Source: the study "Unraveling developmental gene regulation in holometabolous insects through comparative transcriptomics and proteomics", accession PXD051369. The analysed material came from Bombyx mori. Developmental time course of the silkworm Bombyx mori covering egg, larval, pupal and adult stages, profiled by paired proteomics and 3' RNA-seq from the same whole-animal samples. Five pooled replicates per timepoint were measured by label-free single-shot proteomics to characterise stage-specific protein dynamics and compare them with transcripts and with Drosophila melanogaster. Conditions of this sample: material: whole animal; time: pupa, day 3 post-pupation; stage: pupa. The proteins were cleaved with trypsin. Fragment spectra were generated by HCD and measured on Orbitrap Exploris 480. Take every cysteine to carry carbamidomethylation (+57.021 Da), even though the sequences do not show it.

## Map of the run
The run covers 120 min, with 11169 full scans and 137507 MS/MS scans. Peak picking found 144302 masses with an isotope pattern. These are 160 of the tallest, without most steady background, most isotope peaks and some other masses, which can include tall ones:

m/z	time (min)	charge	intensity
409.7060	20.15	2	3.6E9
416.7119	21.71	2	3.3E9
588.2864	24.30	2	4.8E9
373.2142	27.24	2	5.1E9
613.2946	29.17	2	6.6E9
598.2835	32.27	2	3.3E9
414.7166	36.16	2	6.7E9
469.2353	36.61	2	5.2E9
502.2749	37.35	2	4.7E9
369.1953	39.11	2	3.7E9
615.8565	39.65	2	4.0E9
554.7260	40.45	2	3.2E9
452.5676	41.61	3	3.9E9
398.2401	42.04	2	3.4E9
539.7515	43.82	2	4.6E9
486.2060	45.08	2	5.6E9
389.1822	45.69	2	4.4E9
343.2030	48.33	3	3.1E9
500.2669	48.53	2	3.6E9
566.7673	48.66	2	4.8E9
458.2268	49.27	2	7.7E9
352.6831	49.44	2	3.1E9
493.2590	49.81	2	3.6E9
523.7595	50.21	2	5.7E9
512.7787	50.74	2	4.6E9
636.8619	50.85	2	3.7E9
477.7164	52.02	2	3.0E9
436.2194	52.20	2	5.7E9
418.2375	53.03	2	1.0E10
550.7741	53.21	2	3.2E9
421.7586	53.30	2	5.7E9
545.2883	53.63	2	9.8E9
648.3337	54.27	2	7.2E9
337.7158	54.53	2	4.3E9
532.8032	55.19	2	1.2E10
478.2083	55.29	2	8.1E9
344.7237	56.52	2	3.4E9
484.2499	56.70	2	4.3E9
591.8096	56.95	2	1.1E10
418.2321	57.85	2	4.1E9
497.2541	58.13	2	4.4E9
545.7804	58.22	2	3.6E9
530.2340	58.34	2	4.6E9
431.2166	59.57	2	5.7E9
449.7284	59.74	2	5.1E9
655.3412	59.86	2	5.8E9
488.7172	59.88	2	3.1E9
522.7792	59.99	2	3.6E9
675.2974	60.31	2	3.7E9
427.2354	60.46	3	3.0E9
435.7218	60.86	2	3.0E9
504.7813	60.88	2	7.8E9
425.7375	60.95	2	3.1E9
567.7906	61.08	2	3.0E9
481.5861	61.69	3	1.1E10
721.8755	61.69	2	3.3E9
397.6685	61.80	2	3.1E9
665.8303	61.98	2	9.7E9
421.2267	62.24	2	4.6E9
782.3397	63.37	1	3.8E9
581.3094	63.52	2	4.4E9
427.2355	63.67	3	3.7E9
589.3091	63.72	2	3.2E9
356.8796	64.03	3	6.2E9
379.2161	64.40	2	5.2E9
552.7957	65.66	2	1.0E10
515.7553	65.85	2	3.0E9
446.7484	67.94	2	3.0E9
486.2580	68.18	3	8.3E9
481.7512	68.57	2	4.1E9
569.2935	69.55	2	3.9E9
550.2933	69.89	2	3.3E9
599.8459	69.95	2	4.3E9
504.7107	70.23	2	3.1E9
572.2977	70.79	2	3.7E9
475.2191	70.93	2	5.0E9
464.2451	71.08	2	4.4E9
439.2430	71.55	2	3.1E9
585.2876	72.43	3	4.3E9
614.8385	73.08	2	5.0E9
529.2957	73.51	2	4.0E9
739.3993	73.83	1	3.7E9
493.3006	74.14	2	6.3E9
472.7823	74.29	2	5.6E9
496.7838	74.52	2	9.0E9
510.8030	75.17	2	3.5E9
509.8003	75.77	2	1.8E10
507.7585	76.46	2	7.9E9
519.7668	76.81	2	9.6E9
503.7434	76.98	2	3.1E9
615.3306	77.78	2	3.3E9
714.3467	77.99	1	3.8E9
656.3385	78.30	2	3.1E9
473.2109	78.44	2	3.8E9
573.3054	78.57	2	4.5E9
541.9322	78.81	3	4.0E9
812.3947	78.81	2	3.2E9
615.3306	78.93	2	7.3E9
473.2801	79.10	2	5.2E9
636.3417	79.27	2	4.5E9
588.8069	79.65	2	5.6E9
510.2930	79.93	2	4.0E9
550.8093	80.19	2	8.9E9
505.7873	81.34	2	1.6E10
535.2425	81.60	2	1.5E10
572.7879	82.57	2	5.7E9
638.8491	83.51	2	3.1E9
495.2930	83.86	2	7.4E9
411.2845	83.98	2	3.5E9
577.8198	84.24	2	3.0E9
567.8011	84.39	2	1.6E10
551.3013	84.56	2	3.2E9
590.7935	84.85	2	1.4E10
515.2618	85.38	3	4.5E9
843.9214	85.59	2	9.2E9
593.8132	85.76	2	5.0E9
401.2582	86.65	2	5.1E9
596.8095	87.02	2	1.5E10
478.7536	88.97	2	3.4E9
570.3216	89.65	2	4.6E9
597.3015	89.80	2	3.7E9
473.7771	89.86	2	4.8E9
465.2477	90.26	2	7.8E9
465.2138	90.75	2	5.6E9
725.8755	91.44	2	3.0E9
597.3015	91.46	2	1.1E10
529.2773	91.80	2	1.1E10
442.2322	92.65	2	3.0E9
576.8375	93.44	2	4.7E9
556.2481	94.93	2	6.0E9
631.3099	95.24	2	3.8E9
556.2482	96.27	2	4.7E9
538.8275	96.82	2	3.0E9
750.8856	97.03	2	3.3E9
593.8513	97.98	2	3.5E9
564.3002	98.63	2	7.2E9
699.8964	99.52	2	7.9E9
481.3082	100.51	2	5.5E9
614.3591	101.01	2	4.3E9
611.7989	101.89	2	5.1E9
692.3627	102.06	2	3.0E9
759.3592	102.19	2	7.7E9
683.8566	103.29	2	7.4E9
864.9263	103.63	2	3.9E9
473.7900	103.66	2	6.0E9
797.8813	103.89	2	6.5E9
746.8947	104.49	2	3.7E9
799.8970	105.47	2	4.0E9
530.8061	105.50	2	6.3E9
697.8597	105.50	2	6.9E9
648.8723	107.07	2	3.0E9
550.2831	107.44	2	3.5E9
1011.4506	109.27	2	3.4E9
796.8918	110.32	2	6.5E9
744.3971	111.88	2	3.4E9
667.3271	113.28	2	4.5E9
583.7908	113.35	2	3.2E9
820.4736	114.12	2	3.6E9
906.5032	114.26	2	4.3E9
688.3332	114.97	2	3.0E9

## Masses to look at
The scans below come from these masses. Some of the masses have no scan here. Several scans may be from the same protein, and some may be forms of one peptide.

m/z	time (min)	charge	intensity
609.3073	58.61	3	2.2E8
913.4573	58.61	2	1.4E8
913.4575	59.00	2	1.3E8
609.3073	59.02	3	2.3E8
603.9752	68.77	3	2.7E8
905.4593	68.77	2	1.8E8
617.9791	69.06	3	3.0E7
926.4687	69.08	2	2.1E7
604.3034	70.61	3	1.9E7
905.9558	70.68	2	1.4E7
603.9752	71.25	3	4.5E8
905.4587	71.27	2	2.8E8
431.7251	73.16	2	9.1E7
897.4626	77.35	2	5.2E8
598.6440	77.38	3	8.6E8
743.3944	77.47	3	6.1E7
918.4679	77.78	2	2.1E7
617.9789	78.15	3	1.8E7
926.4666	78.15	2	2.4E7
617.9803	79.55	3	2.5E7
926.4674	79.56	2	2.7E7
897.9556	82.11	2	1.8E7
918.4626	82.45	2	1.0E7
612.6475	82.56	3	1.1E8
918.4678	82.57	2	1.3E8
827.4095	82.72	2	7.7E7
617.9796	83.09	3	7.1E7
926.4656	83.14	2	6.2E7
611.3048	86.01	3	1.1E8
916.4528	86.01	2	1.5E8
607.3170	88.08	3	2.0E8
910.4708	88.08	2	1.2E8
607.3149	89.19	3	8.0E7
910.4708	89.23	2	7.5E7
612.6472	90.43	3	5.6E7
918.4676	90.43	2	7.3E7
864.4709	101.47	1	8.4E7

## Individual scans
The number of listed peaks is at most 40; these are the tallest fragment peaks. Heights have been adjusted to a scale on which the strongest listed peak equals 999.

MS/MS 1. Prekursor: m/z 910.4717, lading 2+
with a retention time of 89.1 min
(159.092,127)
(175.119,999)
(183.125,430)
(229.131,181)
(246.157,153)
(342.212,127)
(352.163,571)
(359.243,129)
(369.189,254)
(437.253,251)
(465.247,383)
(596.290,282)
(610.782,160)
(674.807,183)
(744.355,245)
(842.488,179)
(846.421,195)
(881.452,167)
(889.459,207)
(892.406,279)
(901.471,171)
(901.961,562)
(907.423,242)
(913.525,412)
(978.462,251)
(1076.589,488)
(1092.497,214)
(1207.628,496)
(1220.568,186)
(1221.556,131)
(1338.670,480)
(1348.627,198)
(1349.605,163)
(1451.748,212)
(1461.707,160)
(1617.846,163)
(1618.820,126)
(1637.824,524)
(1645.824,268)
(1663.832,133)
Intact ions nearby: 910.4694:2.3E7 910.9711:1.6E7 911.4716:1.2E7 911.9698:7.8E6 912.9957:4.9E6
Best match: [+26.0157]-RGEIMMYANQQLLAR
Probability: 90%
Source protein: Sex-specific storage-protein 1 (SP1, P09179)
Labelled peaks: 175.119 [y1], 246.157 [y2], 359.243 [y3], 842.488 [y7], 913.525 [y8], 1076.589 [y9], 1207.628 [y10], 1338.670 [y11], 1451.748 [y12], 1637.824 [y14], 183.125 [b1], 369.189 [b3], 744.355 [b6], 907.423 [b7], 978.462 [b8], 1092.497 [b9], 1220.568 [b10], 610.782 [b10^2+], 1348.627 [b11], 674.807 [b11^2+], 1461.707 [b12], 1645.824 [b14], 229.131 [y2-NH3], 342.212 [y3-NH3], 352.163 [b3-NH3], 465.247 [b4-NH3], 596.290 [b5-NH3], 901.471 [precursor-H2O^2+], 901.961 [precursor-NH3^2+]

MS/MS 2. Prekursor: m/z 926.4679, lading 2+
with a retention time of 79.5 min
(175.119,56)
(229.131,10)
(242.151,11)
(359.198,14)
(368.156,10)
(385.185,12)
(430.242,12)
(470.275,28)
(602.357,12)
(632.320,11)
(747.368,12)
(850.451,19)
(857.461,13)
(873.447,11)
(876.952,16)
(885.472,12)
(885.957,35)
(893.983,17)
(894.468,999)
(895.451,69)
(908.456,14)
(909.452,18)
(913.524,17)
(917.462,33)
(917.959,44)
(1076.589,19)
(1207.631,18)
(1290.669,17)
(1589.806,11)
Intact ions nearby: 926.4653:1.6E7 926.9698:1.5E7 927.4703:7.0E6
Best match: [+42.0106]-RGEIM[+15.9949]MYANQQLLAR
Probability: 35%
Source protein: Sex-specific storage-protein 1 (SP1, P09179), if the peptide is right
Labelled peaks: 175.119 [y1], 913.524 [y8], 1076.589 [y9], 1207.631 [y10], 385.185 [b3], 229.131 [y2-NH3], 1290.669 [y11-CH4SO], 368.156 [b3-NH3], 894.468 [precursor-CH4SO^2+], 917.462 [precursor-H2O^2+], 917.959 [precursor-NH3^2+]

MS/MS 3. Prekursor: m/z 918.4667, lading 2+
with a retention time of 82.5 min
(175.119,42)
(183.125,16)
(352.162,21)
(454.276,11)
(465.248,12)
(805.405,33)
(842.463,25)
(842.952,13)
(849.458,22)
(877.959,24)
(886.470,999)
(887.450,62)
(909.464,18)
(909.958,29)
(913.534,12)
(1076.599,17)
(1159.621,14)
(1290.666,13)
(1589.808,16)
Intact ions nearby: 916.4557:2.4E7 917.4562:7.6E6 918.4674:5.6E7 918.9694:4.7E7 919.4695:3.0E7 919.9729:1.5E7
Best match: [+26.0157]-RGEIMM[+15.9949]YANQQLLAR
Probability: 25%
Close rivals: [+26.0157]-RGEIM[+15.9949]MYANQQLLAR 15%
Source protein: Sex-specific storage-protein 1 (SP1, P09179), if the peptide is right
Labelled peaks (best match): 175.119 [y1], 913.534 [y8], 1076.599 [y9], 183.125 [b1], 1159.621 [y10-CH4SO], 1290.666 [y11-CH4SO], 1589.808 [y14-CH4SO], 352.162 [b3-NH3], 465.248 [b4-NH3], 886.470 [precursor-CH4SO^2+], 909.464 [precursor-H2O^2+], 909.958 [precursor-NH3^2+]

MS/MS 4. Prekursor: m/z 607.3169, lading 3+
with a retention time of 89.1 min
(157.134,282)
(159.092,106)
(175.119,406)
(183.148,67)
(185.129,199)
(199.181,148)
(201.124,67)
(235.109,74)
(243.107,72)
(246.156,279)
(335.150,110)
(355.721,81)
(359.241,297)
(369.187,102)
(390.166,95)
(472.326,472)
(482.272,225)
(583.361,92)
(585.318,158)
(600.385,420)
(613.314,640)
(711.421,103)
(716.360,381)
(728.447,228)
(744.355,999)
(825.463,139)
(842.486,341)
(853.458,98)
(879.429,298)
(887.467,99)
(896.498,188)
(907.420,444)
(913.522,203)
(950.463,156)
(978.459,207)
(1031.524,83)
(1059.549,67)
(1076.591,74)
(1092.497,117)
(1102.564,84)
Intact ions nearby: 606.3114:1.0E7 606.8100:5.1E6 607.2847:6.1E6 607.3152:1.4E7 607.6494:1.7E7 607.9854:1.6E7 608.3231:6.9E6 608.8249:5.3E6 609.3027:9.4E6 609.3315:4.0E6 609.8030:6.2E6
The same neutral mass as scan 1, at another charge and at about the same time. Recurring here: that scan's b8, b9, y1, y2, y3, y7, y8 and y9.
Best match: [+26.0157]-RGEIMMYANQQLLAR
Probability: 80%
Source protein: Sex-specific storage-protein 1 (SP1, P09179), if the peptide is right
Labelled peaks: 175.119 [y1], 246.156 [y2], 359.241 [y3], 472.326 [y4], 600.385 [y5], 728.447 [y6], 842.486 [y7], 913.522 [y8], 1076.591 [y9], 369.187 [b3], 482.272 [b4], 613.314 [b5], 744.355 [b6], 907.420 [b7], 978.459 [b8], 1092.497 [b9], 583.361 [y5-NH3], 711.421 [y6-NH3], 825.463 [y7-NH3], 896.498 [y8-NH3], 585.318 [a5], 716.360 [a6], 879.429 [a7], 950.463 [a8], 157.134 [internal-LA-CO], 185.129 [internal-LA], 235.109 [internal-YA], 243.107 [internal-NQ]

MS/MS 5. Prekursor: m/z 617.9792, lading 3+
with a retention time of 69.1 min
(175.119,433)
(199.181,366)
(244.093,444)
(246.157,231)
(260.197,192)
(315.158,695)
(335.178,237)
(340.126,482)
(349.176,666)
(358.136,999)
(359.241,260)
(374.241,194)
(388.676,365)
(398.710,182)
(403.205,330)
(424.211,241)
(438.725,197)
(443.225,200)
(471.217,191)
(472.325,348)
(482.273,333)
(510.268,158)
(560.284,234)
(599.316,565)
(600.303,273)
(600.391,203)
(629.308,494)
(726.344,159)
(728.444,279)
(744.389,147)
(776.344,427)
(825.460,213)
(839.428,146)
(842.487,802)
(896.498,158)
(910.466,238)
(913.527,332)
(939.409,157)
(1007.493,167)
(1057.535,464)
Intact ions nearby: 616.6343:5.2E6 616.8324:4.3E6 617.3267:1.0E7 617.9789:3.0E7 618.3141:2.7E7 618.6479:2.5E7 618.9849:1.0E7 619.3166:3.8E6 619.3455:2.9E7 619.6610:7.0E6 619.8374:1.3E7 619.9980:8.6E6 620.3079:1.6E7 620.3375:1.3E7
Compared with scan 1, this peptide measures about 31.99 Da heavier. Recurring here: that scan's y1, y2, y3, y7 and y8. Shifted by that mass: scan 1's b6 to 776.344, b7 to 939.409.
Best match: [+42.0106]-RGEIMM[+15.9949]YANQQLLAR
Probability: 85%
Source protein: Sex-specific storage-protein 1 (SP1, P09179)
Labelled peaks: 175.119 [y1], 246.157 [y2], 359.241 [y3], 472.325 [y4], 728.444 [y6], 842.487 [y7], 913.527 [y8], 629.308 [b5], 315.158 [b5^2+], 776.344 [b6], 388.676 [b6^2+], 939.409 [b7], 825.460 [y7-NH3], 896.498 [y8-NH3]

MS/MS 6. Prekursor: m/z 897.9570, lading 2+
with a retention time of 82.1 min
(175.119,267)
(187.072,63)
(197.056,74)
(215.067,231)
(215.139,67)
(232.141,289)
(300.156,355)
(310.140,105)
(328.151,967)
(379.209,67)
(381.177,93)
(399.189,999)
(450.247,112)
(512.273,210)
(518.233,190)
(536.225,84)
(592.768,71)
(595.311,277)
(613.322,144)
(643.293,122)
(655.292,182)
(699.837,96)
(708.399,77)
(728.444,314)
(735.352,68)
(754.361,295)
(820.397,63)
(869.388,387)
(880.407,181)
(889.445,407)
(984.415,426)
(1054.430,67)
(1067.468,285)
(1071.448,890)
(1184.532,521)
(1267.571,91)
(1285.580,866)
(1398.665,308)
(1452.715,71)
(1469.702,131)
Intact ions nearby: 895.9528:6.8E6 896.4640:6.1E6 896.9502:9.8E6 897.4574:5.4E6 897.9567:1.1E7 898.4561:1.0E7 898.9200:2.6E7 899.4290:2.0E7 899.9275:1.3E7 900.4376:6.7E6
Best match: RGEIMMYAN[+0.9840]QQLLAR
Probability: 25%
Source protein: Sex-specific storage-protein 1 (SP1, P09179), if the peptide is right
Labelled peaks: 175.119 [y1], 728.444 [y6], 1452.715 [y12], 1067.468 [b9], 889.445 [precursor-NH3^2+]

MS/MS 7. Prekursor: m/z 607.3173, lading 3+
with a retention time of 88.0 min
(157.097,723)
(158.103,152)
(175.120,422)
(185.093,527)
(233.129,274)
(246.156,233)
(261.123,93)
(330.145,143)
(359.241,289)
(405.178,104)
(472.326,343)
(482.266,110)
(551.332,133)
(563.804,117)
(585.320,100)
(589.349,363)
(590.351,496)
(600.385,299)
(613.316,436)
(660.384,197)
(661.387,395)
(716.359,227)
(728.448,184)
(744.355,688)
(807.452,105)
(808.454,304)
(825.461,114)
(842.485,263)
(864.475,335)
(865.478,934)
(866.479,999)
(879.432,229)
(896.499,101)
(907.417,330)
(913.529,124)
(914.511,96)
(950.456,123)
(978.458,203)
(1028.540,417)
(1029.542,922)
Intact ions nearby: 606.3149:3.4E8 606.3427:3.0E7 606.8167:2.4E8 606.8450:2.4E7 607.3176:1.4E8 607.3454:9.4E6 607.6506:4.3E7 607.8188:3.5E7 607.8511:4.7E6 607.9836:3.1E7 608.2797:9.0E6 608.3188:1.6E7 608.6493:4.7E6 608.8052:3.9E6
Same neutral mass as scan 1, in a different charge state. The peaks in common include that scan's b6, b7, b8, y1, y2, y3, y7 and y8.
Best match: [+26.0157]-RGEIMMYANQQLLAR
Probability: 65%
Source protein: Sex-specific storage-protein 1 (SP1, P09179), if the peptide is right
Labelled peaks: 175.120 [y1], 246.156 [y2], 359.241 [y3], 472.326 [y4], 600.385 [y5], 728.448 [y6], 842.485 [y7], 913.529 [y8], 613.316 [b5], 744.355 [b6], 907.417 [b7], 978.458 [b8], 825.461 [y7-NH3], 896.499 [y8-NH3], 233.129 [b4-NH3^2+], 585.320 [a5], 716.359 [a6], 950.456 [a8]

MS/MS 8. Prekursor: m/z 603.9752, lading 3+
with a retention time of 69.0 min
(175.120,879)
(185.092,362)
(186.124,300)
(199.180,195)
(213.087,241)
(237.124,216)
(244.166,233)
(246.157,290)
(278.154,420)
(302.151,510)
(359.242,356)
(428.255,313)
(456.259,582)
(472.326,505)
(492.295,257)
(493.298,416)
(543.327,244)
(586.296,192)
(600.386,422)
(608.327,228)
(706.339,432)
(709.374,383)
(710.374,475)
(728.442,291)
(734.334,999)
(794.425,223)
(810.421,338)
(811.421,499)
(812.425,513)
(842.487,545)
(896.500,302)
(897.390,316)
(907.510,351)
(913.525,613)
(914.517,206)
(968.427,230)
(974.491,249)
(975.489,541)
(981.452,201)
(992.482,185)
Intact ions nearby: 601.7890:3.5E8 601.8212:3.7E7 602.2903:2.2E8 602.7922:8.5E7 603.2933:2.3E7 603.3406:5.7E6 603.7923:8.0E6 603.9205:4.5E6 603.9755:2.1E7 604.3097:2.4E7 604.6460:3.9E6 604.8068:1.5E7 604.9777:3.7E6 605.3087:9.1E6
Against scan 5, the neutral mass is about 42.01 Da lighter. Recurring here: scan 5's y1, y2, y3, y4, y6, y7 and y8. Moved by the same mass: that scan's b6 to 734.334.
Best match: RGEIM[+15.9949]MYANQQLLAR
Probability: 85%
Close rivals: RGEIMM[+15.9949]YANQQLLAR 15%
Source protein: Sex-specific storage-protein 1 (SP1, P09179)
Labelled peaks (best match): 175.120 [y1], 246.157 [y2], 359.242 [y3], 472.326 [y4], 600.386 [y5], 728.442 [y6], 842.487 [y7], 913.525 [y8], 456.259 [b4], 302.151 [b5^2+], 734.334 [b6], 896.500 [y8-NH3], 706.339 [a6]

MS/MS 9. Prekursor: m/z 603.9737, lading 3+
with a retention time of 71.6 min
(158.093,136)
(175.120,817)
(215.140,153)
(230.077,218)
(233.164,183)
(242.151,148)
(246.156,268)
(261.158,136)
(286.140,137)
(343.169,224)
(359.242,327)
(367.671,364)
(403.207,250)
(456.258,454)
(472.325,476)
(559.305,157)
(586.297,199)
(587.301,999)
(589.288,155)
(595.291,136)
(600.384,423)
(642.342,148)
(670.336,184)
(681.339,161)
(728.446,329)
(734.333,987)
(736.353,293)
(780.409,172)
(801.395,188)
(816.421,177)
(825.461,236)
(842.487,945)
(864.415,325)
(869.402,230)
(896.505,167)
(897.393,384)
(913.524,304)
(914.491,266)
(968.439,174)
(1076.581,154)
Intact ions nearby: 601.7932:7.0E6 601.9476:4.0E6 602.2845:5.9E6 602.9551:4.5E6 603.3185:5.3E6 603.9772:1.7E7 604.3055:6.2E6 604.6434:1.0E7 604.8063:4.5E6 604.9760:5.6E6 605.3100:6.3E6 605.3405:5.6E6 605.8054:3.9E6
Same precursor as scan 8, but 3 min later. A modification may sit on another residue here, which would move the fragments between the two sites. The peaks in common include that scan's y1, y2, y3, y4, y5, y6, y7 and y8.
Best match: RGEIMM[+15.9949]YANQQLLAR
Probability: 98%
Source protein: Sex-specific storage-protein 1 (SP1, P09179)
Labelled peaks: 175.120 [y1], 246.156 [y2], 359.242 [y3], 472.325 [y4], 600.384 [y5], 728.446 [y6], 842.487 [y7], 913.524 [y8], 1076.581 [y9], 456.258 [b4], 587.301 [b5], 734.333 [b6], 367.671 [b6^2+], 897.393 [b7], 968.439 [b8], 158.093 [y1-NH3], 825.461 [y7-NH3], 896.505 [y8-NH3], 670.336 [b6-CH4SO], 559.305 [a5], 869.402 [a7], 242.151 [internal-QL]

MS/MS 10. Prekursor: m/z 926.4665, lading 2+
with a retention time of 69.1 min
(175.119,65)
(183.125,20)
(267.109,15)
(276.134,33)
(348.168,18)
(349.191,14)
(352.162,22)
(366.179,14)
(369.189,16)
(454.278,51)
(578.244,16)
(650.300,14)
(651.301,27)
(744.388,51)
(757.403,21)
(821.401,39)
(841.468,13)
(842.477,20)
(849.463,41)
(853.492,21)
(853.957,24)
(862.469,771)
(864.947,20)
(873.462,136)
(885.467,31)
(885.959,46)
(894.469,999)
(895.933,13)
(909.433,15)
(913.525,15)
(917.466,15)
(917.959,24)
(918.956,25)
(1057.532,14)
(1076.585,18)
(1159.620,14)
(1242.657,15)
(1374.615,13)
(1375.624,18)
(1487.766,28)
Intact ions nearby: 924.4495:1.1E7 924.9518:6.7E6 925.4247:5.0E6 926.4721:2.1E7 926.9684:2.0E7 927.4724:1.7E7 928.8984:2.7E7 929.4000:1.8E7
Best match: [+42.0106]-RGEIMM[+15.9949]YANQQLLAR
Probability: 20%
Close rivals: [+42.0106]-RGEIM[+15.9949]MYANQQLLAR 20%
Source protein: Sex-specific storage-protein 1 (SP1, P09179), if the peptide is right
Labelled peaks (best match): 175.119 [y1], 842.477 [y7], 913.525 [y8], 1076.585 [y9], 1159.620 [y10-CH4SO], 894.469 [precursor-CH4SO^2+], 917.466 [precursor-H2O^2+], 917.959 [precursor-NH3^2+]

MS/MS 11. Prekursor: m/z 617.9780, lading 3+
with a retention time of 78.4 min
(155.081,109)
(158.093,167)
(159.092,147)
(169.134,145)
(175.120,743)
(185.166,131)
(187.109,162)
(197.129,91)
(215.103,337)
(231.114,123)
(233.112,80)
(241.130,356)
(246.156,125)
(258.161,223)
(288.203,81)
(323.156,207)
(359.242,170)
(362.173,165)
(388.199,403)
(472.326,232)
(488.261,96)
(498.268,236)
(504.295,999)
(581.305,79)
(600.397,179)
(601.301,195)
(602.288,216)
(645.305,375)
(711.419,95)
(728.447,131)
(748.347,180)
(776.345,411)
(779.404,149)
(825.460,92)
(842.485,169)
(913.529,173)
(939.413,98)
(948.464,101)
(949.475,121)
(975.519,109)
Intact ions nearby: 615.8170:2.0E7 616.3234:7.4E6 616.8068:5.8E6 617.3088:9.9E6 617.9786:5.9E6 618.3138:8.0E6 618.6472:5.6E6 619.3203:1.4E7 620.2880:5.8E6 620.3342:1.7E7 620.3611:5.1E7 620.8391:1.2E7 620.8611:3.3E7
The same precursor as scan 5, but 9 min later. A modification may sit on another residue here, which would move the fragments between the two sites. Shared peaks include that scan's b7, y1, y2, y3, y4, y6, y7 and y8.
Best match: [+42.0106]-RGEIM[+15.9949]MYANQQLLAR
Probability: 85%
Source protein: Sex-specific storage-protein 1 (SP1, P09179)
Labelled peaks: 175.120 [y1], 246.156 [y2], 359.242 [y3], 472.326 [y4], 728.447 [y6], 842.485 [y7], 913.529 [y8], 498.268 [b4], 645.305 [b5], 323.156 [b5^2+], 776.345 [b6], 939.413 [b7], 158.093 [y1-NH3], 711.419 [y6-NH3], 825.460 [y7-NH3], 581.305 [b5-CH4SO], 748.347 [a6]

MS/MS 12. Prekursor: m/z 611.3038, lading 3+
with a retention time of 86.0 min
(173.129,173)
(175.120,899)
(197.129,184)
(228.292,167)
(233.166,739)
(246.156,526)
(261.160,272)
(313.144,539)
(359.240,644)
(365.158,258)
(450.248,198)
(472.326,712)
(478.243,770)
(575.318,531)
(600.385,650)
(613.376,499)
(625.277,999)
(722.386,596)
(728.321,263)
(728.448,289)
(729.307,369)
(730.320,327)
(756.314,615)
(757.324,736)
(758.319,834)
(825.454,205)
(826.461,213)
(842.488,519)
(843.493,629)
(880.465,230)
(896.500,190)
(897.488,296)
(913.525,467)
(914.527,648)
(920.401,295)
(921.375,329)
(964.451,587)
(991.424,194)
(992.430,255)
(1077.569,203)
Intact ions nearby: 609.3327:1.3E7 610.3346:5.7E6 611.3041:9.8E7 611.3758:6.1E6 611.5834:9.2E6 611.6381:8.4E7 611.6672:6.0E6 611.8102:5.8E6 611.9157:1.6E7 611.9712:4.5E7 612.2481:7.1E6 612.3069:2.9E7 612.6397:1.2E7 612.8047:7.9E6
Relative to scan 8, this peptide measures about 21.99 Da heavier. Recurring here: that scan's y1, y2, y3, y4, y5, y6, y7 and y8. Moved by the same mass, divided by the ion's charge: scan 8's b4 to 478.243, b5^2+ to 313.144, b6 to 756.314.
Best match: RGEIM[+15.9949]MYANQQLLAR, carrying a sodium ion in place of a proton (+21.982 Da) at an undetermined site
Probability: 90%
Source protein: Sex-specific storage-protein 1 (SP1, P09179)
Labelled peaks: 175.120 [y1], 246.156 [y2], 359.240 [y3], 472.326 [y4], 600.385 [y5], 728.448 [y6], 842.488 [y7], 913.525 [y8], 365.158 [b3], 478.243 [b4], 625.277 [b5], 313.144 [b5^2+], 756.314 [b6], 825.454 [y7-NH3], 896.500 [y8-NH3], 728.321 [b12-H2O^2+], 450.248 [a4], 826.461 [y7-NH3 isotope]

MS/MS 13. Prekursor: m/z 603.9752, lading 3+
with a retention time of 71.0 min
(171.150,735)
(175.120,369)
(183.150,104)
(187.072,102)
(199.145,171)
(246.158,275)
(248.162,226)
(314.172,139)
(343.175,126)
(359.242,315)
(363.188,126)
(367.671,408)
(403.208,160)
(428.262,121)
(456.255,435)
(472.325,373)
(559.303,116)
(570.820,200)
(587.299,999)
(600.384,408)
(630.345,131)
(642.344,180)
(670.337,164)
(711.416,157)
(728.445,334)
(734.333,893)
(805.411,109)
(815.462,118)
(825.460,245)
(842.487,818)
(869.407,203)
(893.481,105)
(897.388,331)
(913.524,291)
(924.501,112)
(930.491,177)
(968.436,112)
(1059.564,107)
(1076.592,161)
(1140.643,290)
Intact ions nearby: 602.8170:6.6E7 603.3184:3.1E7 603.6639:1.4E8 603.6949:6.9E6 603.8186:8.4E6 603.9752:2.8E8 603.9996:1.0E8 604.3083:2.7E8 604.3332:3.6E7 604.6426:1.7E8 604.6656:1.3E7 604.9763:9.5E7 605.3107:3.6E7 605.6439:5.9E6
The same precursor as scan 8, but 2 min later. A modification may sit on another residue here, which would move the fragments between the two sites. Recurring here: scan 8's y1, y2, y3, y4, y5, y6, y7 and y8.
Best match: RGEIMM[+15.9949]YANQQLLAR
Probability: 98%
Source protein: Sex-specific storage-protein 1 (SP1, P09179)
Labelled peaks: 175.120 [y1], 246.158 [y2], 359.242 [y3], 472.325 [y4], 600.384 [y5], 728.445 [y6], 842.487 [y7], 913.524 [y8], 1076.592 [y9], 343.175 [b3], 456.255 [b4], 587.299 [b5], 734.333 [b6], 367.671 [b6^2+], 968.436 [b8], 711.416 [y6-NH3], 825.460 [y7-NH3], 1059.564 [y9-NH3], 670.337 [b6-CH4SO], 428.262 [a4], 559.303 [a5], 187.072 [internal-GE]

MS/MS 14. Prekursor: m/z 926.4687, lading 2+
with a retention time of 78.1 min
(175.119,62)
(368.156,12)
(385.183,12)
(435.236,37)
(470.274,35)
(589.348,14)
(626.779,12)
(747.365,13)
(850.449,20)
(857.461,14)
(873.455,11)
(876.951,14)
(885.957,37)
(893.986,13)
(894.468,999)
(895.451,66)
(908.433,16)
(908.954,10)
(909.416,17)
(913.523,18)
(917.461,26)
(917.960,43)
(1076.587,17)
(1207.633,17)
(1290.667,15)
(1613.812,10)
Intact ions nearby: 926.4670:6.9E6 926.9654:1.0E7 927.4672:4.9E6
Best match: [+42.0106]-RGEIM[+15.9949]MYANQQLLAR
Probability: 35%
Source protein: Sex-specific storage-protein 1 (SP1, P09179), if the peptide is right
Labelled peaks: 175.119 [y1], 913.523 [y8], 1076.587 [y9], 1207.633 [y10], 385.183 [b3], 626.779 [b10^2+], 1290.667 [y11-CH4SO], 368.156 [b3-NH3], 1613.812 [b14-CH4SO], 894.468 [precursor-CH4SO^2+], 917.461 [precursor-H2O^2+], 917.960 [precursor-NH3^2+]

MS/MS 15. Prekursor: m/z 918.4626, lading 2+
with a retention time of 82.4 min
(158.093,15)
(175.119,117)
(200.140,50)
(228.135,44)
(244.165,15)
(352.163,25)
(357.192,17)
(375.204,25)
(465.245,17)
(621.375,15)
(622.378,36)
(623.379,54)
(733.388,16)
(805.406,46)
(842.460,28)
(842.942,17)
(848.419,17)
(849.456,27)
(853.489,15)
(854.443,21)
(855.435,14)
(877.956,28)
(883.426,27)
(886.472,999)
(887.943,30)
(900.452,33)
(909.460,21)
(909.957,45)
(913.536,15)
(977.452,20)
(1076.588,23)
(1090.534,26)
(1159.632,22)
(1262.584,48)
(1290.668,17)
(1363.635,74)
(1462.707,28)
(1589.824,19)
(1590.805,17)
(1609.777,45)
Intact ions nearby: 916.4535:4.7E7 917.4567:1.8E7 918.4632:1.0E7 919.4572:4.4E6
Best match: [+26.0157]-RGEIMM[+15.9949]YANQQLLAR
Probability: 25%
Close rivals: [+26.0157]-RGEIM[+15.9949]MYANQQLLAR 15%
Source protein: Sex-specific storage-protein 1 (SP1, P09179), if the peptide is right
Labelled peaks (best match): 175.119 [y1], 913.536 [y8], 1076.588 [y9], 1590.805 [b13], 158.093 [y1-NH3], 1290.668 [y11-CH4SO], 352.163 [b3-NH3], 465.245 [b4-NH3], 886.472 [precursor-CH4SO^2+], 909.460 [precursor-H2O^2+], 909.957 [precursor-NH3^2+]

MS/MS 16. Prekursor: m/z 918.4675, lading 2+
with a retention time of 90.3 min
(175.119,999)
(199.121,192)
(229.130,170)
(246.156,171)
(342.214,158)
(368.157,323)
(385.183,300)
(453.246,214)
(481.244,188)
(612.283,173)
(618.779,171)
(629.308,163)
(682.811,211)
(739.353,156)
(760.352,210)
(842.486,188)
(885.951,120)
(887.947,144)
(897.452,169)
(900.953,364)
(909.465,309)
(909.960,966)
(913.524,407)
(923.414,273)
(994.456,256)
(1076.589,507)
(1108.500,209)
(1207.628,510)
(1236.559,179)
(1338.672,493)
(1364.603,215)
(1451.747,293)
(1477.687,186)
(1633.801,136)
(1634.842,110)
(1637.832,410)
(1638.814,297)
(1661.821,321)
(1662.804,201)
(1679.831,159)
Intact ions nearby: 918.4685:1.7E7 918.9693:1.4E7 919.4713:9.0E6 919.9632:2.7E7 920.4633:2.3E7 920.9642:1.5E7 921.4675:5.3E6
Compared with scan 11, the neutral mass is about 15.99 Da lighter. The peaks in common include that scan's y1, y2, y7 and y8. Shifted by that mass: that scan's b5 to 629.308, b6 to 760.352, b7 to 923.414.
Best match: [+42.0106]-RGEIMMYANQQLLAR
Probability: 90%
Source protein: Sex-specific storage-protein 1 (SP1, P09179)
Labelled peaks: 175.119 [y1], 246.156 [y2], 842.486 [y7], 913.524 [y8], 1076.589 [y9], 1207.628 [y10], 1338.672 [y11], 1451.747 [y12], 1637.832 [y14], 199.121 [b1], 385.183 [b3], 629.308 [b5], 760.352 [b6], 923.414 [b7], 994.456 [b8], 1108.500 [b9], 1236.559 [b10], 618.779 [b10^2+], 1364.603 [b11], 682.811 [b11^2+], 1477.687 [b12], 739.353 [b12^2+], 1661.821 [b14], 229.130 [y2-NH3], 342.214 [y3-NH3], 368.157 [b3-NH3], 481.244 [b4-NH3], 612.283 [b5-NH3], 909.465 [precursor-H2O^2+], 909.960 [precursor-NH3^2+]

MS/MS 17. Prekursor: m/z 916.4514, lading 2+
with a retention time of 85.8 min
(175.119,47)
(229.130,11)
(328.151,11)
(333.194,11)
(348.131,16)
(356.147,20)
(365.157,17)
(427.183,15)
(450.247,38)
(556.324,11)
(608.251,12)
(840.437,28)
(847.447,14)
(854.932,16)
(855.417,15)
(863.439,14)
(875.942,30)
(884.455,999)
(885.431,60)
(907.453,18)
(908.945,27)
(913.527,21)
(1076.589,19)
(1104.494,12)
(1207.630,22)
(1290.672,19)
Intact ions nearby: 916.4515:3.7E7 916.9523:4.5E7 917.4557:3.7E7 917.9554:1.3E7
Best match: RGEIM[+15.9949]MYANQQLLAR, carrying a sodium ion in place of a proton (+21.982 Da) at an undetermined site
Probability: 40%
Source protein: Sex-specific storage-protein 1 (SP1, P09179), if the peptide is right
Labelled peaks: 175.119 [y1], 913.527 [y8], 1076.589 [y9], 1207.630 [y10], 365.157 [b3], 229.130 [y2-NH3], 1290.672 [y11-CH4SO], 348.131 [b3-NH3], 608.251 [b5-NH3], 884.455 [precursor-CH4SO^2+], 907.453 [precursor-H2O^2+]

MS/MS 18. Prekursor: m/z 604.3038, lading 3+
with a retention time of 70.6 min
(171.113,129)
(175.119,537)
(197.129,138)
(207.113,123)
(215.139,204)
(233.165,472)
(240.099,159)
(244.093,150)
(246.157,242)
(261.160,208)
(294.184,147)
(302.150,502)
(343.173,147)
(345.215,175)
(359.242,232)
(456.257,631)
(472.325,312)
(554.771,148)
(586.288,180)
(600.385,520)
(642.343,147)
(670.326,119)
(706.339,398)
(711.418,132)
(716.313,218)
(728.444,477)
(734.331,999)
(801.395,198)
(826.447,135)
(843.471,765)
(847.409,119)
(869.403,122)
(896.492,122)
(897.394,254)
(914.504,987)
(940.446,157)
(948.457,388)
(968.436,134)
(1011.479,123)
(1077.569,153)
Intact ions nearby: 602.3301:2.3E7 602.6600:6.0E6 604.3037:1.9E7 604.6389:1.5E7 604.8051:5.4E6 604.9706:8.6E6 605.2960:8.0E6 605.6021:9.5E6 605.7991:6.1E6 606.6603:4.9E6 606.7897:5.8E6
Relative to scan 8, this peptide measures about 0.99 Da heavier. The peaks in common include scan 8's b5^2+, b6, y1, y2, y3, y4, y5 and y6. Shifted by that mass: that scan's y7 to 843.471, y8 to 914.504.
Best match: RGEIM[+15.9949]MYAN[+0.9840]QQLLAR
Probability: 80%
Close rivals: RGEIMM[+15.9949]YAN[+0.9840]QQLLAR 15%
Source protein: Sex-specific storage-protein 1 (SP1, P09179)
Labelled peaks (best match): 175.119 [y1], 246.157 [y2], 359.242 [y3], 472.325 [y4], 600.385 [y5], 728.444 [y6], 843.471 [y7], 914.504 [y8], 1077.569 [y9], 343.173 [b3], 456.257 [b4], 302.150 [b5^2+], 734.331 [b6], 897.394 [b7], 968.436 [b8], 711.418 [y6-NH3], 826.447 [y7-NH3], 706.339 [a6], 869.403 [a7], 940.446 [a8], 244.093 [internal-N[+0.9840]Q]

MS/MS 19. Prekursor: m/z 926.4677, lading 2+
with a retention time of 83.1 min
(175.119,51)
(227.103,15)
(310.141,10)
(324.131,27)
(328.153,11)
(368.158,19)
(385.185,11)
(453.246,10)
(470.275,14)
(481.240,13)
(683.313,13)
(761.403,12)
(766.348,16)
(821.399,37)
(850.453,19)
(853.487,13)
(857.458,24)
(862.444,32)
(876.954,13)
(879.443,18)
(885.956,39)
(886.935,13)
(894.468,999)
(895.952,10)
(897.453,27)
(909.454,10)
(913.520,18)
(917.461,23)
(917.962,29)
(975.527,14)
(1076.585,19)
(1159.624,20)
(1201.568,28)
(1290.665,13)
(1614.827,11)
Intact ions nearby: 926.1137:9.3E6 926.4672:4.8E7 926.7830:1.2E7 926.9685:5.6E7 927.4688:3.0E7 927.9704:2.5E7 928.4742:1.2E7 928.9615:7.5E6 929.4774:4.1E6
Best match: [+42.0106]-RGEIMM[+15.9949]YANQQLLAR
Probability: 25%
Close rivals: [+42.0106]-RGEIM[+15.9949]MYANQQLLAR 15%
Source protein: Sex-specific storage-protein 1 (SP1, P09179), if the peptide is right
Labelled peaks (best match): 175.119 [y1], 913.520 [y8], 1076.585 [y9], 385.185 [b3], 1159.624 [y10-CH4SO], 1290.665 [y11-CH4SO], 368.158 [b3-NH3], 481.240 [b4-NH3], 894.468 [precursor-CH4SO^2+], 917.461 [precursor-H2O^2+], 917.962 [precursor-NH3^2+]

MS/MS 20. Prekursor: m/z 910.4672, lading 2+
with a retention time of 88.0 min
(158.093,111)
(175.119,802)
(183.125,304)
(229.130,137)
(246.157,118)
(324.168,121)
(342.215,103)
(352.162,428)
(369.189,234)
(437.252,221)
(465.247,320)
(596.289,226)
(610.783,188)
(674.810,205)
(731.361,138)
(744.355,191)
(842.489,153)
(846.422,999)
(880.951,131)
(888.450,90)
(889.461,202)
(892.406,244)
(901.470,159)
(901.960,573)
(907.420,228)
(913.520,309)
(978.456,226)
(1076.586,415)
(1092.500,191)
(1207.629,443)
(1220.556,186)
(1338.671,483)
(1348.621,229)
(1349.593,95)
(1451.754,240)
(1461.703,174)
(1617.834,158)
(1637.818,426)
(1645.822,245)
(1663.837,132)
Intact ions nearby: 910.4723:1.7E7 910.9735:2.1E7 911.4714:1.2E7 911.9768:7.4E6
The same precursor as scan 1. The peaks in common include that scan's y2, y7, y8, y9, y10, y11, y12 and y14.
Best match: [+26.0157]-RGEIMMYANQQLLAR
Probability: 90%
Source protein: Sex-specific storage-protein 1 (SP1, P09179)
Labelled peaks: 175.119 [y1], 246.157 [y2], 842.489 [y7], 913.520 [y8], 1076.586 [y9], 1207.629 [y10], 1338.671 [y11], 1451.754 [y12], 1637.818 [y14], 183.125 [b1], 369.189 [b3], 744.355 [b6], 907.420 [b7], 978.456 [b8], 1092.500 [b9], 1220.556 [b10], 610.783 [b10^2+], 1348.621 [b11], 674.810 [b11^2+], 1461.703 [b12], 731.361 [b12^2+], 1645.822 [b14], 158.093 [y1-NH3], 229.130 [y2-NH3], 342.215 [y3-NH3], 352.162 [b3-NH3], 465.247 [b4-NH3], 596.289 [b5-NH3], 1617.834 [a14], 901.470 [precursor-H2O^2+], 901.960 [precursor-NH3^2+]

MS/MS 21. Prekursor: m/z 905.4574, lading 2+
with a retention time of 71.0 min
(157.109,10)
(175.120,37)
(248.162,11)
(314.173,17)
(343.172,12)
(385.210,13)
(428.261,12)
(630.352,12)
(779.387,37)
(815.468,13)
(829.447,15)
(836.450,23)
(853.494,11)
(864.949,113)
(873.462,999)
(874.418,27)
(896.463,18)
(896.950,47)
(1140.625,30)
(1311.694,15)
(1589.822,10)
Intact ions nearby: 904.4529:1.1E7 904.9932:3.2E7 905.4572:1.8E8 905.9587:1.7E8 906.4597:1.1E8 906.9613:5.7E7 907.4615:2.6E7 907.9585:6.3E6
Best match: RGEIMM[+15.9949]YANQQLLAR
Probability: 30%
Close rivals: RGEIM[+15.9949]MYANQQLLAR 25%
Source protein: Sex-specific storage-protein 1 (SP1, P09179), if the peptide is right
Labelled peaks (best match): 175.120 [y1], 343.172 [b3], 157.109 [y1-H2O], 873.462 [precursor-CH4SO^2+], 896.463 [precursor-H2O^2+], 896.950 [precursor-NH3^2+]

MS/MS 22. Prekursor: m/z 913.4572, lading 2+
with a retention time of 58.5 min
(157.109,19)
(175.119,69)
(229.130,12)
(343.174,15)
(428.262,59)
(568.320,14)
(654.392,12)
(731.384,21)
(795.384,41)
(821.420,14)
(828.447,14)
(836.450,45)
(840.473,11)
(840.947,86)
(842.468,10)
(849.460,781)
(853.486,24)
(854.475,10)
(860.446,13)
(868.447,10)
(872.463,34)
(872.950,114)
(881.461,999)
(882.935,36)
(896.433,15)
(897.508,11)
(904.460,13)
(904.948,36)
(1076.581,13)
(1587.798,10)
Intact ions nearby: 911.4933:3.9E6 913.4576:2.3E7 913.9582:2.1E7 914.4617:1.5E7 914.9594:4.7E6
Relative to scan 13, this peptide measures about 16.00 Da heavier. Recurring here: that scan's b3, y1, y7 and y9.
Best match: RGEIM[+15.9949]M[+15.9949]YANQQLLAR
Probability: 90%
Source protein: Sex-specific storage-protein 1 (SP1, P09179)
Labelled peaks: 175.119 [y1], 842.468 [y7], 1076.581 [y9], 343.174 [b3], 157.109 [y1-H2O], 229.130 [y2-NH3], 1587.798 [b14-CH4SO], 881.461 [precursor-CH4SO^2+], 904.460 [precursor-H2O^2+], 904.948 [precursor-NH3^2+]

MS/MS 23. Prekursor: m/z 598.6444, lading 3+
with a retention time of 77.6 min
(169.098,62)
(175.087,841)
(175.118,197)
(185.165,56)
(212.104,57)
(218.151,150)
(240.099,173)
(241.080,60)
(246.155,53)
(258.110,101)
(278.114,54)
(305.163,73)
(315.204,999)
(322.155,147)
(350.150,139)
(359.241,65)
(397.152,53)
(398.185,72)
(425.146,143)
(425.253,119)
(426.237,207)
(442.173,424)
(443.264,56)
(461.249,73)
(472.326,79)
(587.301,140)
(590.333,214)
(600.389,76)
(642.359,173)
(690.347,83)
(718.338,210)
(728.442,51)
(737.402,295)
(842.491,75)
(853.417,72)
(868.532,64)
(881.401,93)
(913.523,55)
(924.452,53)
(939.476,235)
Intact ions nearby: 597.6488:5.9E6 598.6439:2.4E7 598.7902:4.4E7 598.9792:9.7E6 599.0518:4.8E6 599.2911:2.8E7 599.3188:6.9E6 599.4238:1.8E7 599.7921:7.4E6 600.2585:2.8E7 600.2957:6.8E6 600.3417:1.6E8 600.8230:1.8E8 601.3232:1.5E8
Compared with scan 9, this peptide measures about 15.99 Da lighter. Shared peaks include that scan's y1, y2, y3, y4, y5, y6, y7 and y8. Moved by the same mass: scan 9's b6 to 718.338, b7 to 881.401.
Best match: RGEIMMYANQQLLAR
Probability: 99%
Source protein: Sex-specific storage-protein 1 (SP1, P09179)
Labelled peaks: 175.118 [y1], 246.155 [y2], 359.241 [y3], 472.326 [y4], 600.389 [y5], 728.442 [y6], 842.491 [y7], 913.523 [y8], 587.301 [b5], 718.338 [b6], 881.401 [b7], 690.347 [a6]

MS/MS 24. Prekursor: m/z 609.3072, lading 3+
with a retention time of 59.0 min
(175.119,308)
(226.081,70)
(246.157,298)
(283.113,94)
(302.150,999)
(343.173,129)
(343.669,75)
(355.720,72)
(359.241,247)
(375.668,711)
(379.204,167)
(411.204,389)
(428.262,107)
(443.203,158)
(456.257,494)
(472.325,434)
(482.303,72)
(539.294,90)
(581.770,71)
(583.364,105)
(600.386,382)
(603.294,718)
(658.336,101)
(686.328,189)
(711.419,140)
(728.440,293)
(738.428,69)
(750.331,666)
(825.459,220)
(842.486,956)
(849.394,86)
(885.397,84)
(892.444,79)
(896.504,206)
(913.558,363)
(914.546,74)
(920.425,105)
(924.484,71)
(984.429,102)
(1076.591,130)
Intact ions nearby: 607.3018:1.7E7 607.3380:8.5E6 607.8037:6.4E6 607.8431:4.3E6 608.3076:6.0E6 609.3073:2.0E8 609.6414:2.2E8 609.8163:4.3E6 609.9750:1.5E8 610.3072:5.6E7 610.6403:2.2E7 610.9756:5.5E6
Same neutral mass as scan 22, in a different charge state and at about the same time. Shared peaks include that scan's b3, y1, y7 and y9.
Best match: RGEIM[+15.9949]M[+15.9949]YANQQLLAR
Probability: 99%
Source protein: Sex-specific storage-protein 1 (SP1, P09179)
Labelled peaks: 175.119 [y1], 246.157 [y2], 359.241 [y3], 472.325 [y4], 600.386 [y5], 728.440 [y6], 842.486 [y7], 1076.591 [y9], 343.173 [b3], 456.257 [b4], 603.294 [b5], 302.150 [b5^2+], 750.331 [b6], 375.668 [b6^2+], 984.429 [b8], 583.364 [y5-NH3], 711.419 [y6-NH3], 825.459 [y7-NH3], 896.504 [y8-NH3], 539.294 [b5-CH4SO], 686.328 [b6-CH4SO], 849.394 [b7-CH4SO], 920.425 [b8-CH4SO], 428.262 [a4]

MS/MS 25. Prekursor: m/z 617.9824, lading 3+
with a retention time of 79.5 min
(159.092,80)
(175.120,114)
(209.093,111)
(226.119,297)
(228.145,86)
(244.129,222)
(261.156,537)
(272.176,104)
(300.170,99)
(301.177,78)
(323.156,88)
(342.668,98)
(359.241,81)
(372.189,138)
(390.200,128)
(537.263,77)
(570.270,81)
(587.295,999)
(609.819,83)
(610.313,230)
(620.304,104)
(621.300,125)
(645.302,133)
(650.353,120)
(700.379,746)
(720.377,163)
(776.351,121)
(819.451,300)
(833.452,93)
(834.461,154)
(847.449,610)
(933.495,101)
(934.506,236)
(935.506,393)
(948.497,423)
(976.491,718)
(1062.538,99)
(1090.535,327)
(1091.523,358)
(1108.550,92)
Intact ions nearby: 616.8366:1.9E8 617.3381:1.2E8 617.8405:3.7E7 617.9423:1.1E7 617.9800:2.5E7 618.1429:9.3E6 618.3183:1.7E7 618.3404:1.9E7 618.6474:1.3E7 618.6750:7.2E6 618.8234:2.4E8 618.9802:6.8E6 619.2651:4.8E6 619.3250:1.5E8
Best match: no peptide assigned

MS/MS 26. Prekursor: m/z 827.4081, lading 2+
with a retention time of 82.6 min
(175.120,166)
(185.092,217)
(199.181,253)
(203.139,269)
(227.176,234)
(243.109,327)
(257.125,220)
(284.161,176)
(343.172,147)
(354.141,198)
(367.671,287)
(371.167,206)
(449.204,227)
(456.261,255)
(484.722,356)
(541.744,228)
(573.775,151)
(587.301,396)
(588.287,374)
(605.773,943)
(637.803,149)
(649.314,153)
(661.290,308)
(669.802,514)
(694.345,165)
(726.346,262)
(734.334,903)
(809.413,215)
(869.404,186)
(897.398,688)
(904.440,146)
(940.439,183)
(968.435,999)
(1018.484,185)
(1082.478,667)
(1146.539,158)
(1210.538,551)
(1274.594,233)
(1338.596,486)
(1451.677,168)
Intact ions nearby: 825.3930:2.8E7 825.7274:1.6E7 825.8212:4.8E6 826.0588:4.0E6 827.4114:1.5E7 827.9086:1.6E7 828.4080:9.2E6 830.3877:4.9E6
Compared with scan 9, this peptide measures about 156.10 Da lighter. Shared peaks include scan 9's b4, b5, b6, b7 and b8. Shifted by that mass: that scan's y3 to 203.139 (y2 here).
Best match: RGEIMM[+15.9949]YANQQLLA
Probability: 95%
Source protein: Sex-specific storage-protein 1 (SP1, P09179)
Labelled peaks: 203.139 [y2], 343.172 [b3], 456.261 [b4], 587.301 [b5], 734.334 [b6], 897.398 [b7], 449.204 [b7^2+], 968.435 [b8], 484.722 [b8^2+], 1082.478 [b9], 541.744 [b9^2+], 1210.538 [b10], 605.773 [b10^2+], 1338.596 [b11], 669.802 [b11^2+], 1451.677 [b12], 726.346 [b12^2+], 904.440 [b8-CH4SO], 1018.484 [b9-CH4SO], 1146.539 [b10-CH4SO], 1274.594 [b11-CH4SO], 661.290 [b11-NH3^2+], 869.404 [a7], 940.439 [a8], 199.181 [internal-LL-CO], 227.176 [internal-LL], 243.109 [internal-NQ], 257.125 [internal-QQ], 371.167 [internal-NQQ]

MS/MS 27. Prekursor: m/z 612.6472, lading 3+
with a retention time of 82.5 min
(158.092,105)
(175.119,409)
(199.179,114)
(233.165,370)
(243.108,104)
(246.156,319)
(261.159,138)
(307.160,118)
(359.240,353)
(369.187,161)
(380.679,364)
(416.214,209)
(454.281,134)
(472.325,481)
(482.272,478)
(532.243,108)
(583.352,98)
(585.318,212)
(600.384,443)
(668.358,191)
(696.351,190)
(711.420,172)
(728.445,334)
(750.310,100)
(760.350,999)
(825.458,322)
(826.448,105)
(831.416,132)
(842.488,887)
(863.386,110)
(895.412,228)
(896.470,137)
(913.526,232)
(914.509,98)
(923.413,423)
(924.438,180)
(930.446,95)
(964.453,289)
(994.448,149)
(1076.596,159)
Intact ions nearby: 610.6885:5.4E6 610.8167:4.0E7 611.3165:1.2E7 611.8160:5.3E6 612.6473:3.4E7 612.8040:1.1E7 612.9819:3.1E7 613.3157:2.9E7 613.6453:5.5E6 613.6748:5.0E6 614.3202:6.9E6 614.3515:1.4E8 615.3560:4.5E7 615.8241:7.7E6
Compared with scan 22, this peptide measures about 10.02 Da heavier. Shared peaks include that scan's y1, y7 and y9.
Best match: [+26.0157]-RGEIMM[+15.9949]YANQQLLAR
Probability: 65%
Close rivals: [+26.0157]-RGEIM[+15.9949]MYANQQLLAR 20%
Source protein: Sex-specific storage-protein 1 (SP1, P09179)
Labelled peaks (best match): 175.119 [y1], 246.156 [y2], 359.240 [y3], 472.325 [y4], 600.384 [y5], 728.445 [y6], 842.488 [y7], 913.526 [y8], 1076.596 [y9], 369.187 [b3], 482.272 [b4], 307.160 [b5^2+], 760.350 [b6], 380.679 [b6^2+], 923.413 [b7], 994.448 [b8], 831.416 [b14^2+], 158.092 [y1-NH3], 583.352 [y5-NH3], 711.420 [y6-NH3], 825.458 [y7-NH3], 696.351 [b6-CH4SO], 454.281 [a4], 243.108 [internal-NQ]

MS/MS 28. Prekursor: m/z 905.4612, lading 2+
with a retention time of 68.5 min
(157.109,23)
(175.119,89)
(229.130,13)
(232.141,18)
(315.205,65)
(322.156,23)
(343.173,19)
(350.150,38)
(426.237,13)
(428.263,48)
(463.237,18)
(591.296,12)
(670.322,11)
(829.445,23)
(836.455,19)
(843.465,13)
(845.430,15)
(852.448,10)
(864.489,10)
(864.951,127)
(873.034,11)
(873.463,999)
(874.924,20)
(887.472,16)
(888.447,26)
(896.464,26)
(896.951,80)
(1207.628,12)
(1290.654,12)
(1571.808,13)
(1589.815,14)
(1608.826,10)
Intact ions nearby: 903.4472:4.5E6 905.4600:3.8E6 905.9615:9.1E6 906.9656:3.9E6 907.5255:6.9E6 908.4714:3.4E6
Best match: RGEIM[+15.9949]MYANQQLLAR
Probability: 55%
Source protein: Sex-specific storage-protein 1 (SP1, P09179), if the peptide is right
Labelled peaks: 175.119 [y1], 1207.628 [y10], 343.173 [b3], 157.109 [y1-H2O], 229.130 [y2-NH3], 1290.654 [y11-CH4SO], 1589.815 [y14-CH4SO], 1571.808 [b14-CH4SO], 873.463 [precursor-CH4SO^2+], 896.464 [precursor-H2O^2+], 896.951 [precursor-NH3^2+]

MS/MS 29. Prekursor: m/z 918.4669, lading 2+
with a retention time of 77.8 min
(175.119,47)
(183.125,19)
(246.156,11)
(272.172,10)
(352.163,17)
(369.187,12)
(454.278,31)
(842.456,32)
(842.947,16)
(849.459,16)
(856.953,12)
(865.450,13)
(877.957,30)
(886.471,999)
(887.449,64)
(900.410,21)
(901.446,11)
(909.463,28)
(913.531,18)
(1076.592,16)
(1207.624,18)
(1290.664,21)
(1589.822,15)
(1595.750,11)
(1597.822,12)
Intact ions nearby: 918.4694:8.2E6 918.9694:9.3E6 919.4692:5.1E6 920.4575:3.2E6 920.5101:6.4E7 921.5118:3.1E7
Best match: [+26.0157]-RGEIM[+15.9949]MYANQQLLAR
Probability: 35%
Source protein: Sex-specific storage-protein 1 (SP1, P09179), if the peptide is right
Labelled peaks: 175.119 [y1], 246.156 [y2], 913.531 [y8], 1076.592 [y9], 1207.624 [y10], 183.125 [b1], 369.187 [b3], 1290.664 [y11-CH4SO], 1589.822 [y14-CH4SO], 352.163 [b3-NH3], 1597.822 [b14-CH4SO], 886.471 [precursor-CH4SO^2+], 909.463 [precursor-H2O^2+]

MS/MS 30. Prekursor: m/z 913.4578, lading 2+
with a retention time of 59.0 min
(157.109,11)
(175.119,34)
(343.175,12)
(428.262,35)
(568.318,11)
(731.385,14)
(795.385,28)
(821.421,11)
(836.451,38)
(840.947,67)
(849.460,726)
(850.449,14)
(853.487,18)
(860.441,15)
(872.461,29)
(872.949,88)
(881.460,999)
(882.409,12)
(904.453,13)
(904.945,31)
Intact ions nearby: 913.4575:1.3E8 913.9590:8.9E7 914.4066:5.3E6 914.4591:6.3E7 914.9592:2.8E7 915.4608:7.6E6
Best match: RGEIM[+15.9949]M[+15.9949]YANQQLLAR
Probability: 60%
Source protein: Sex-specific storage-protein 1 (SP1, P09179), if the peptide is right
Labelled peaks: 175.119 [y1], 343.175 [b3], 157.109 [y1-H2O], 881.460 [precursor-CH4SO^2+], 904.453 [precursor-H2O^2+], 904.945 [precursor-NH3^2+]

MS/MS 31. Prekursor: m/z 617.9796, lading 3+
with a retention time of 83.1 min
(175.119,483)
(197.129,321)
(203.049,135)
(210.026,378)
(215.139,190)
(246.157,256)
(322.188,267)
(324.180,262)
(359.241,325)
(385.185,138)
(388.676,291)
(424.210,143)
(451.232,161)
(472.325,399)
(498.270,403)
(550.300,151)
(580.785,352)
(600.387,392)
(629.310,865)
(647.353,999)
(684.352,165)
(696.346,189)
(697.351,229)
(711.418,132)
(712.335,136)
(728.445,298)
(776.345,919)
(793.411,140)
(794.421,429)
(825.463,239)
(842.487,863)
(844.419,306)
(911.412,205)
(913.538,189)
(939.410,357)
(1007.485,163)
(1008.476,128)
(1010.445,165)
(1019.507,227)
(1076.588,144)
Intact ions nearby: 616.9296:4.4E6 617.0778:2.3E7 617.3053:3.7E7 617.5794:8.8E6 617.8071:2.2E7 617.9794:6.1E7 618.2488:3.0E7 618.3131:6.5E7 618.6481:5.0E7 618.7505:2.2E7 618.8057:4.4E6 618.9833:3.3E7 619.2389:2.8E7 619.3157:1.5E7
Same precursor as scan 5, but 14 min later. Recurring here: that scan's b6^2+, b7, y1, y2, y3, y4, y6 and y7.
Best match: [+42.0106]-RGEIMM[+15.9949]YANQQLLAR
Probability: 85%
Source protein: Sex-specific storage-protein 1 (SP1, P09179)
Labelled peaks: 175.119 [y1], 246.157 [y2], 359.241 [y3], 472.325 [y4], 600.387 [y5], 728.445 [y6], 842.487 [y7], 1076.588 [y9], 385.185 [b3], 498.270 [b4], 629.310 [b5], 776.345 [b6], 388.676 [b6^2+], 939.410 [b7], 1010.445 [b8], 711.418 [y6-NH3], 825.463 [y7-NH3], 911.412 [a7]

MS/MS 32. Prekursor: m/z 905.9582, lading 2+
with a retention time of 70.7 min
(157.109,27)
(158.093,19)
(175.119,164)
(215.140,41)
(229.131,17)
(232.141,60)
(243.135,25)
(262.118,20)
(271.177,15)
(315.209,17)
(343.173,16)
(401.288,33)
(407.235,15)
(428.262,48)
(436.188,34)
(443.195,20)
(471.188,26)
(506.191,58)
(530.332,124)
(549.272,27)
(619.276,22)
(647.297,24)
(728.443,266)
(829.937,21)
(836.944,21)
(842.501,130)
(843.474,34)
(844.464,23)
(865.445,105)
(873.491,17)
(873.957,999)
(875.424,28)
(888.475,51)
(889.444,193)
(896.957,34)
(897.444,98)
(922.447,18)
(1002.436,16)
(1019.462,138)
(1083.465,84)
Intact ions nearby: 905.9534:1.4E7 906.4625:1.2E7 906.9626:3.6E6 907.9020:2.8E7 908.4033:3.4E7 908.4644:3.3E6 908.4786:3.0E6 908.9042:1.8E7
Best match: RGEIMM[+15.9949]YAN[+0.9840]QQLLAR
Probability: 30%
Close rivals: RGEIM[+15.9949]MYAN[+0.9840]QQLLAR 25%
Source protein: Sex-specific storage-protein 1 (SP1, P09179), if the peptide is right
Labelled peaks (best match): 175.119 [y1], 728.443 [y6], 843.474 [y7], 343.173 [b3], 1083.465 [b9], 157.109 [y1-H2O], 158.093 [y1-NH3], 229.131 [y2-NH3], 1019.462 [b9-CH4SO], 873.957 [precursor-CH4SO^2+], 896.957 [precursor-H2O^2+], 897.444 [precursor-NH3^2+]

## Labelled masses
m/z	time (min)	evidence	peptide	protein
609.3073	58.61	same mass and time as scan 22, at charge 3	RGEIM[+15.9949]M[+15.9949]YANQQLLAR	SP1
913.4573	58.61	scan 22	RGEIM[+15.9949]M[+15.9949]YANQQLLAR	SP1
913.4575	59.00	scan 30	RGEIM[+15.9949]M[+15.9949]YANQQLLAR (uncertain)	SP1, if the peptide is right
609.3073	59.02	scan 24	RGEIM[+15.9949]M[+15.9949]YANQQLLAR	SP1
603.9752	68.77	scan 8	RGEIM[+15.9949]MYANQQLLAR (site uncertain)	SP1
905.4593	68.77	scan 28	RGEIM[+15.9949]MYANQQLLAR (uncertain)	SP1, if the peptide is right
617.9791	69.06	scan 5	[+42.0106]-RGEIMM[+15.9949]YANQQLLAR	SP1
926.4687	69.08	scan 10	[+42.0106]-RGEIMM[+15.9949]YANQQLLAR (only a guess)	SP1, if the peptide is right
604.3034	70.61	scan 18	RGEIM[+15.9949]MYAN[+0.9840]QQLLAR (site uncertain)	SP1
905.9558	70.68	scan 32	RGEIMM[+15.9949]YAN[+0.9840]QQLLAR (only a guess)	SP1, if the peptide is right
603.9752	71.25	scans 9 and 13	RGEIMM[+15.9949]YANQQLLAR	SP1
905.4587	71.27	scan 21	RGEIMM[+15.9949]YANQQLLAR (only a guess)	SP1, if the peptide is right
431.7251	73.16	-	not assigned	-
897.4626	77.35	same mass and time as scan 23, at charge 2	RGEIMMYANQQLLAR	SP1
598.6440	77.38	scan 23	RGEIMMYANQQLLAR	SP1
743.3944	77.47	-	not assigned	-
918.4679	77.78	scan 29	[+26.0157]-RGEIM[+15.9949]MYANQQLLAR (only a guess)	SP1, if the peptide is right
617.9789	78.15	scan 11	[+42.0106]-RGEIM[+15.9949]MYANQQLLAR	SP1
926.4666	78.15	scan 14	[+42.0106]-RGEIM[+15.9949]MYANQQLLAR (only a guess)	SP1, if the peptide is right
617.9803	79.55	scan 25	not assigned	-
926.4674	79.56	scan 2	[+42.0106]-RGEIM[+15.9949]MYANQQLLAR (only a guess)	SP1, if the peptide is right
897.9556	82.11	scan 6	RGEIMMYAN[+0.9840]QQLLAR (only a guess)	SP1, if the peptide is right
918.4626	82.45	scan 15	[+26.0157]-RGEIMM[+15.9949]YANQQLLAR (only a guess)	SP1, if the peptide is right
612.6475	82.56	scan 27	[+26.0157]-RGEIMM[+15.9949]YANQQLLAR (site uncertain)	SP1
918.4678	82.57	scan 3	[+26.0157]-RGEIMM[+15.9949]YANQQLLAR (only a guess)	SP1, if the peptide is right
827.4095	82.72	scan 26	RGEIMM[+15.9949]YANQQLLA	SP1
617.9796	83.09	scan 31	[+42.0106]-RGEIMM[+15.9949]YANQQLLAR	SP1
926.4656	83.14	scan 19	[+42.0106]-RGEIMM[+15.9949]YANQQLLAR (only a guess)	SP1, if the peptide is right
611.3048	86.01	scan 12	RGEIM[+15.9949]MYANQQLLAR with a sodium ion in place of a proton (+21.982 Da); the site is not settled	SP1
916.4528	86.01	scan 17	RGEIM[+15.9949]MYANQQLLAR with a sodium ion in place of a proton (+21.982 Da) (unlocalised) (only a guess)	SP1, if the peptide is right
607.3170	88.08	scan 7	[+26.0157]-RGEIMMYANQQLLAR (uncertain)	SP1, if the peptide is right
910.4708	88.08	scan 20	[+26.0157]-RGEIMMYANQQLLAR	SP1
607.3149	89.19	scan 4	[+26.0157]-RGEIMMYANQQLLAR (uncertain)	SP1, if the peptide is right
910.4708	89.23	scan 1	[+26.0157]-RGEIMMYANQQLLAR	SP1
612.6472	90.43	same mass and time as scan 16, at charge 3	[+42.0106]-RGEIMMYANQQLLAR	SP1
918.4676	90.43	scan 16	[+42.0106]-RGEIMMYANQQLLAR	SP1
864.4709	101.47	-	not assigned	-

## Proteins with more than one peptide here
- Scans 1, 5, 8, 9, 11, 12, 13, 16, 18, 20, 22, 23, 24, 26, 27 and 31: 2 peptides of Sex-specific storage-protein 1 (SP1, P09179). These scans cover residues 264-278 of its 747 residues. Scans 2, 3, 4, 6, 7, 10, 14, 15, 17, 19, 21, 28, 29, 30 and 32 may belong here too.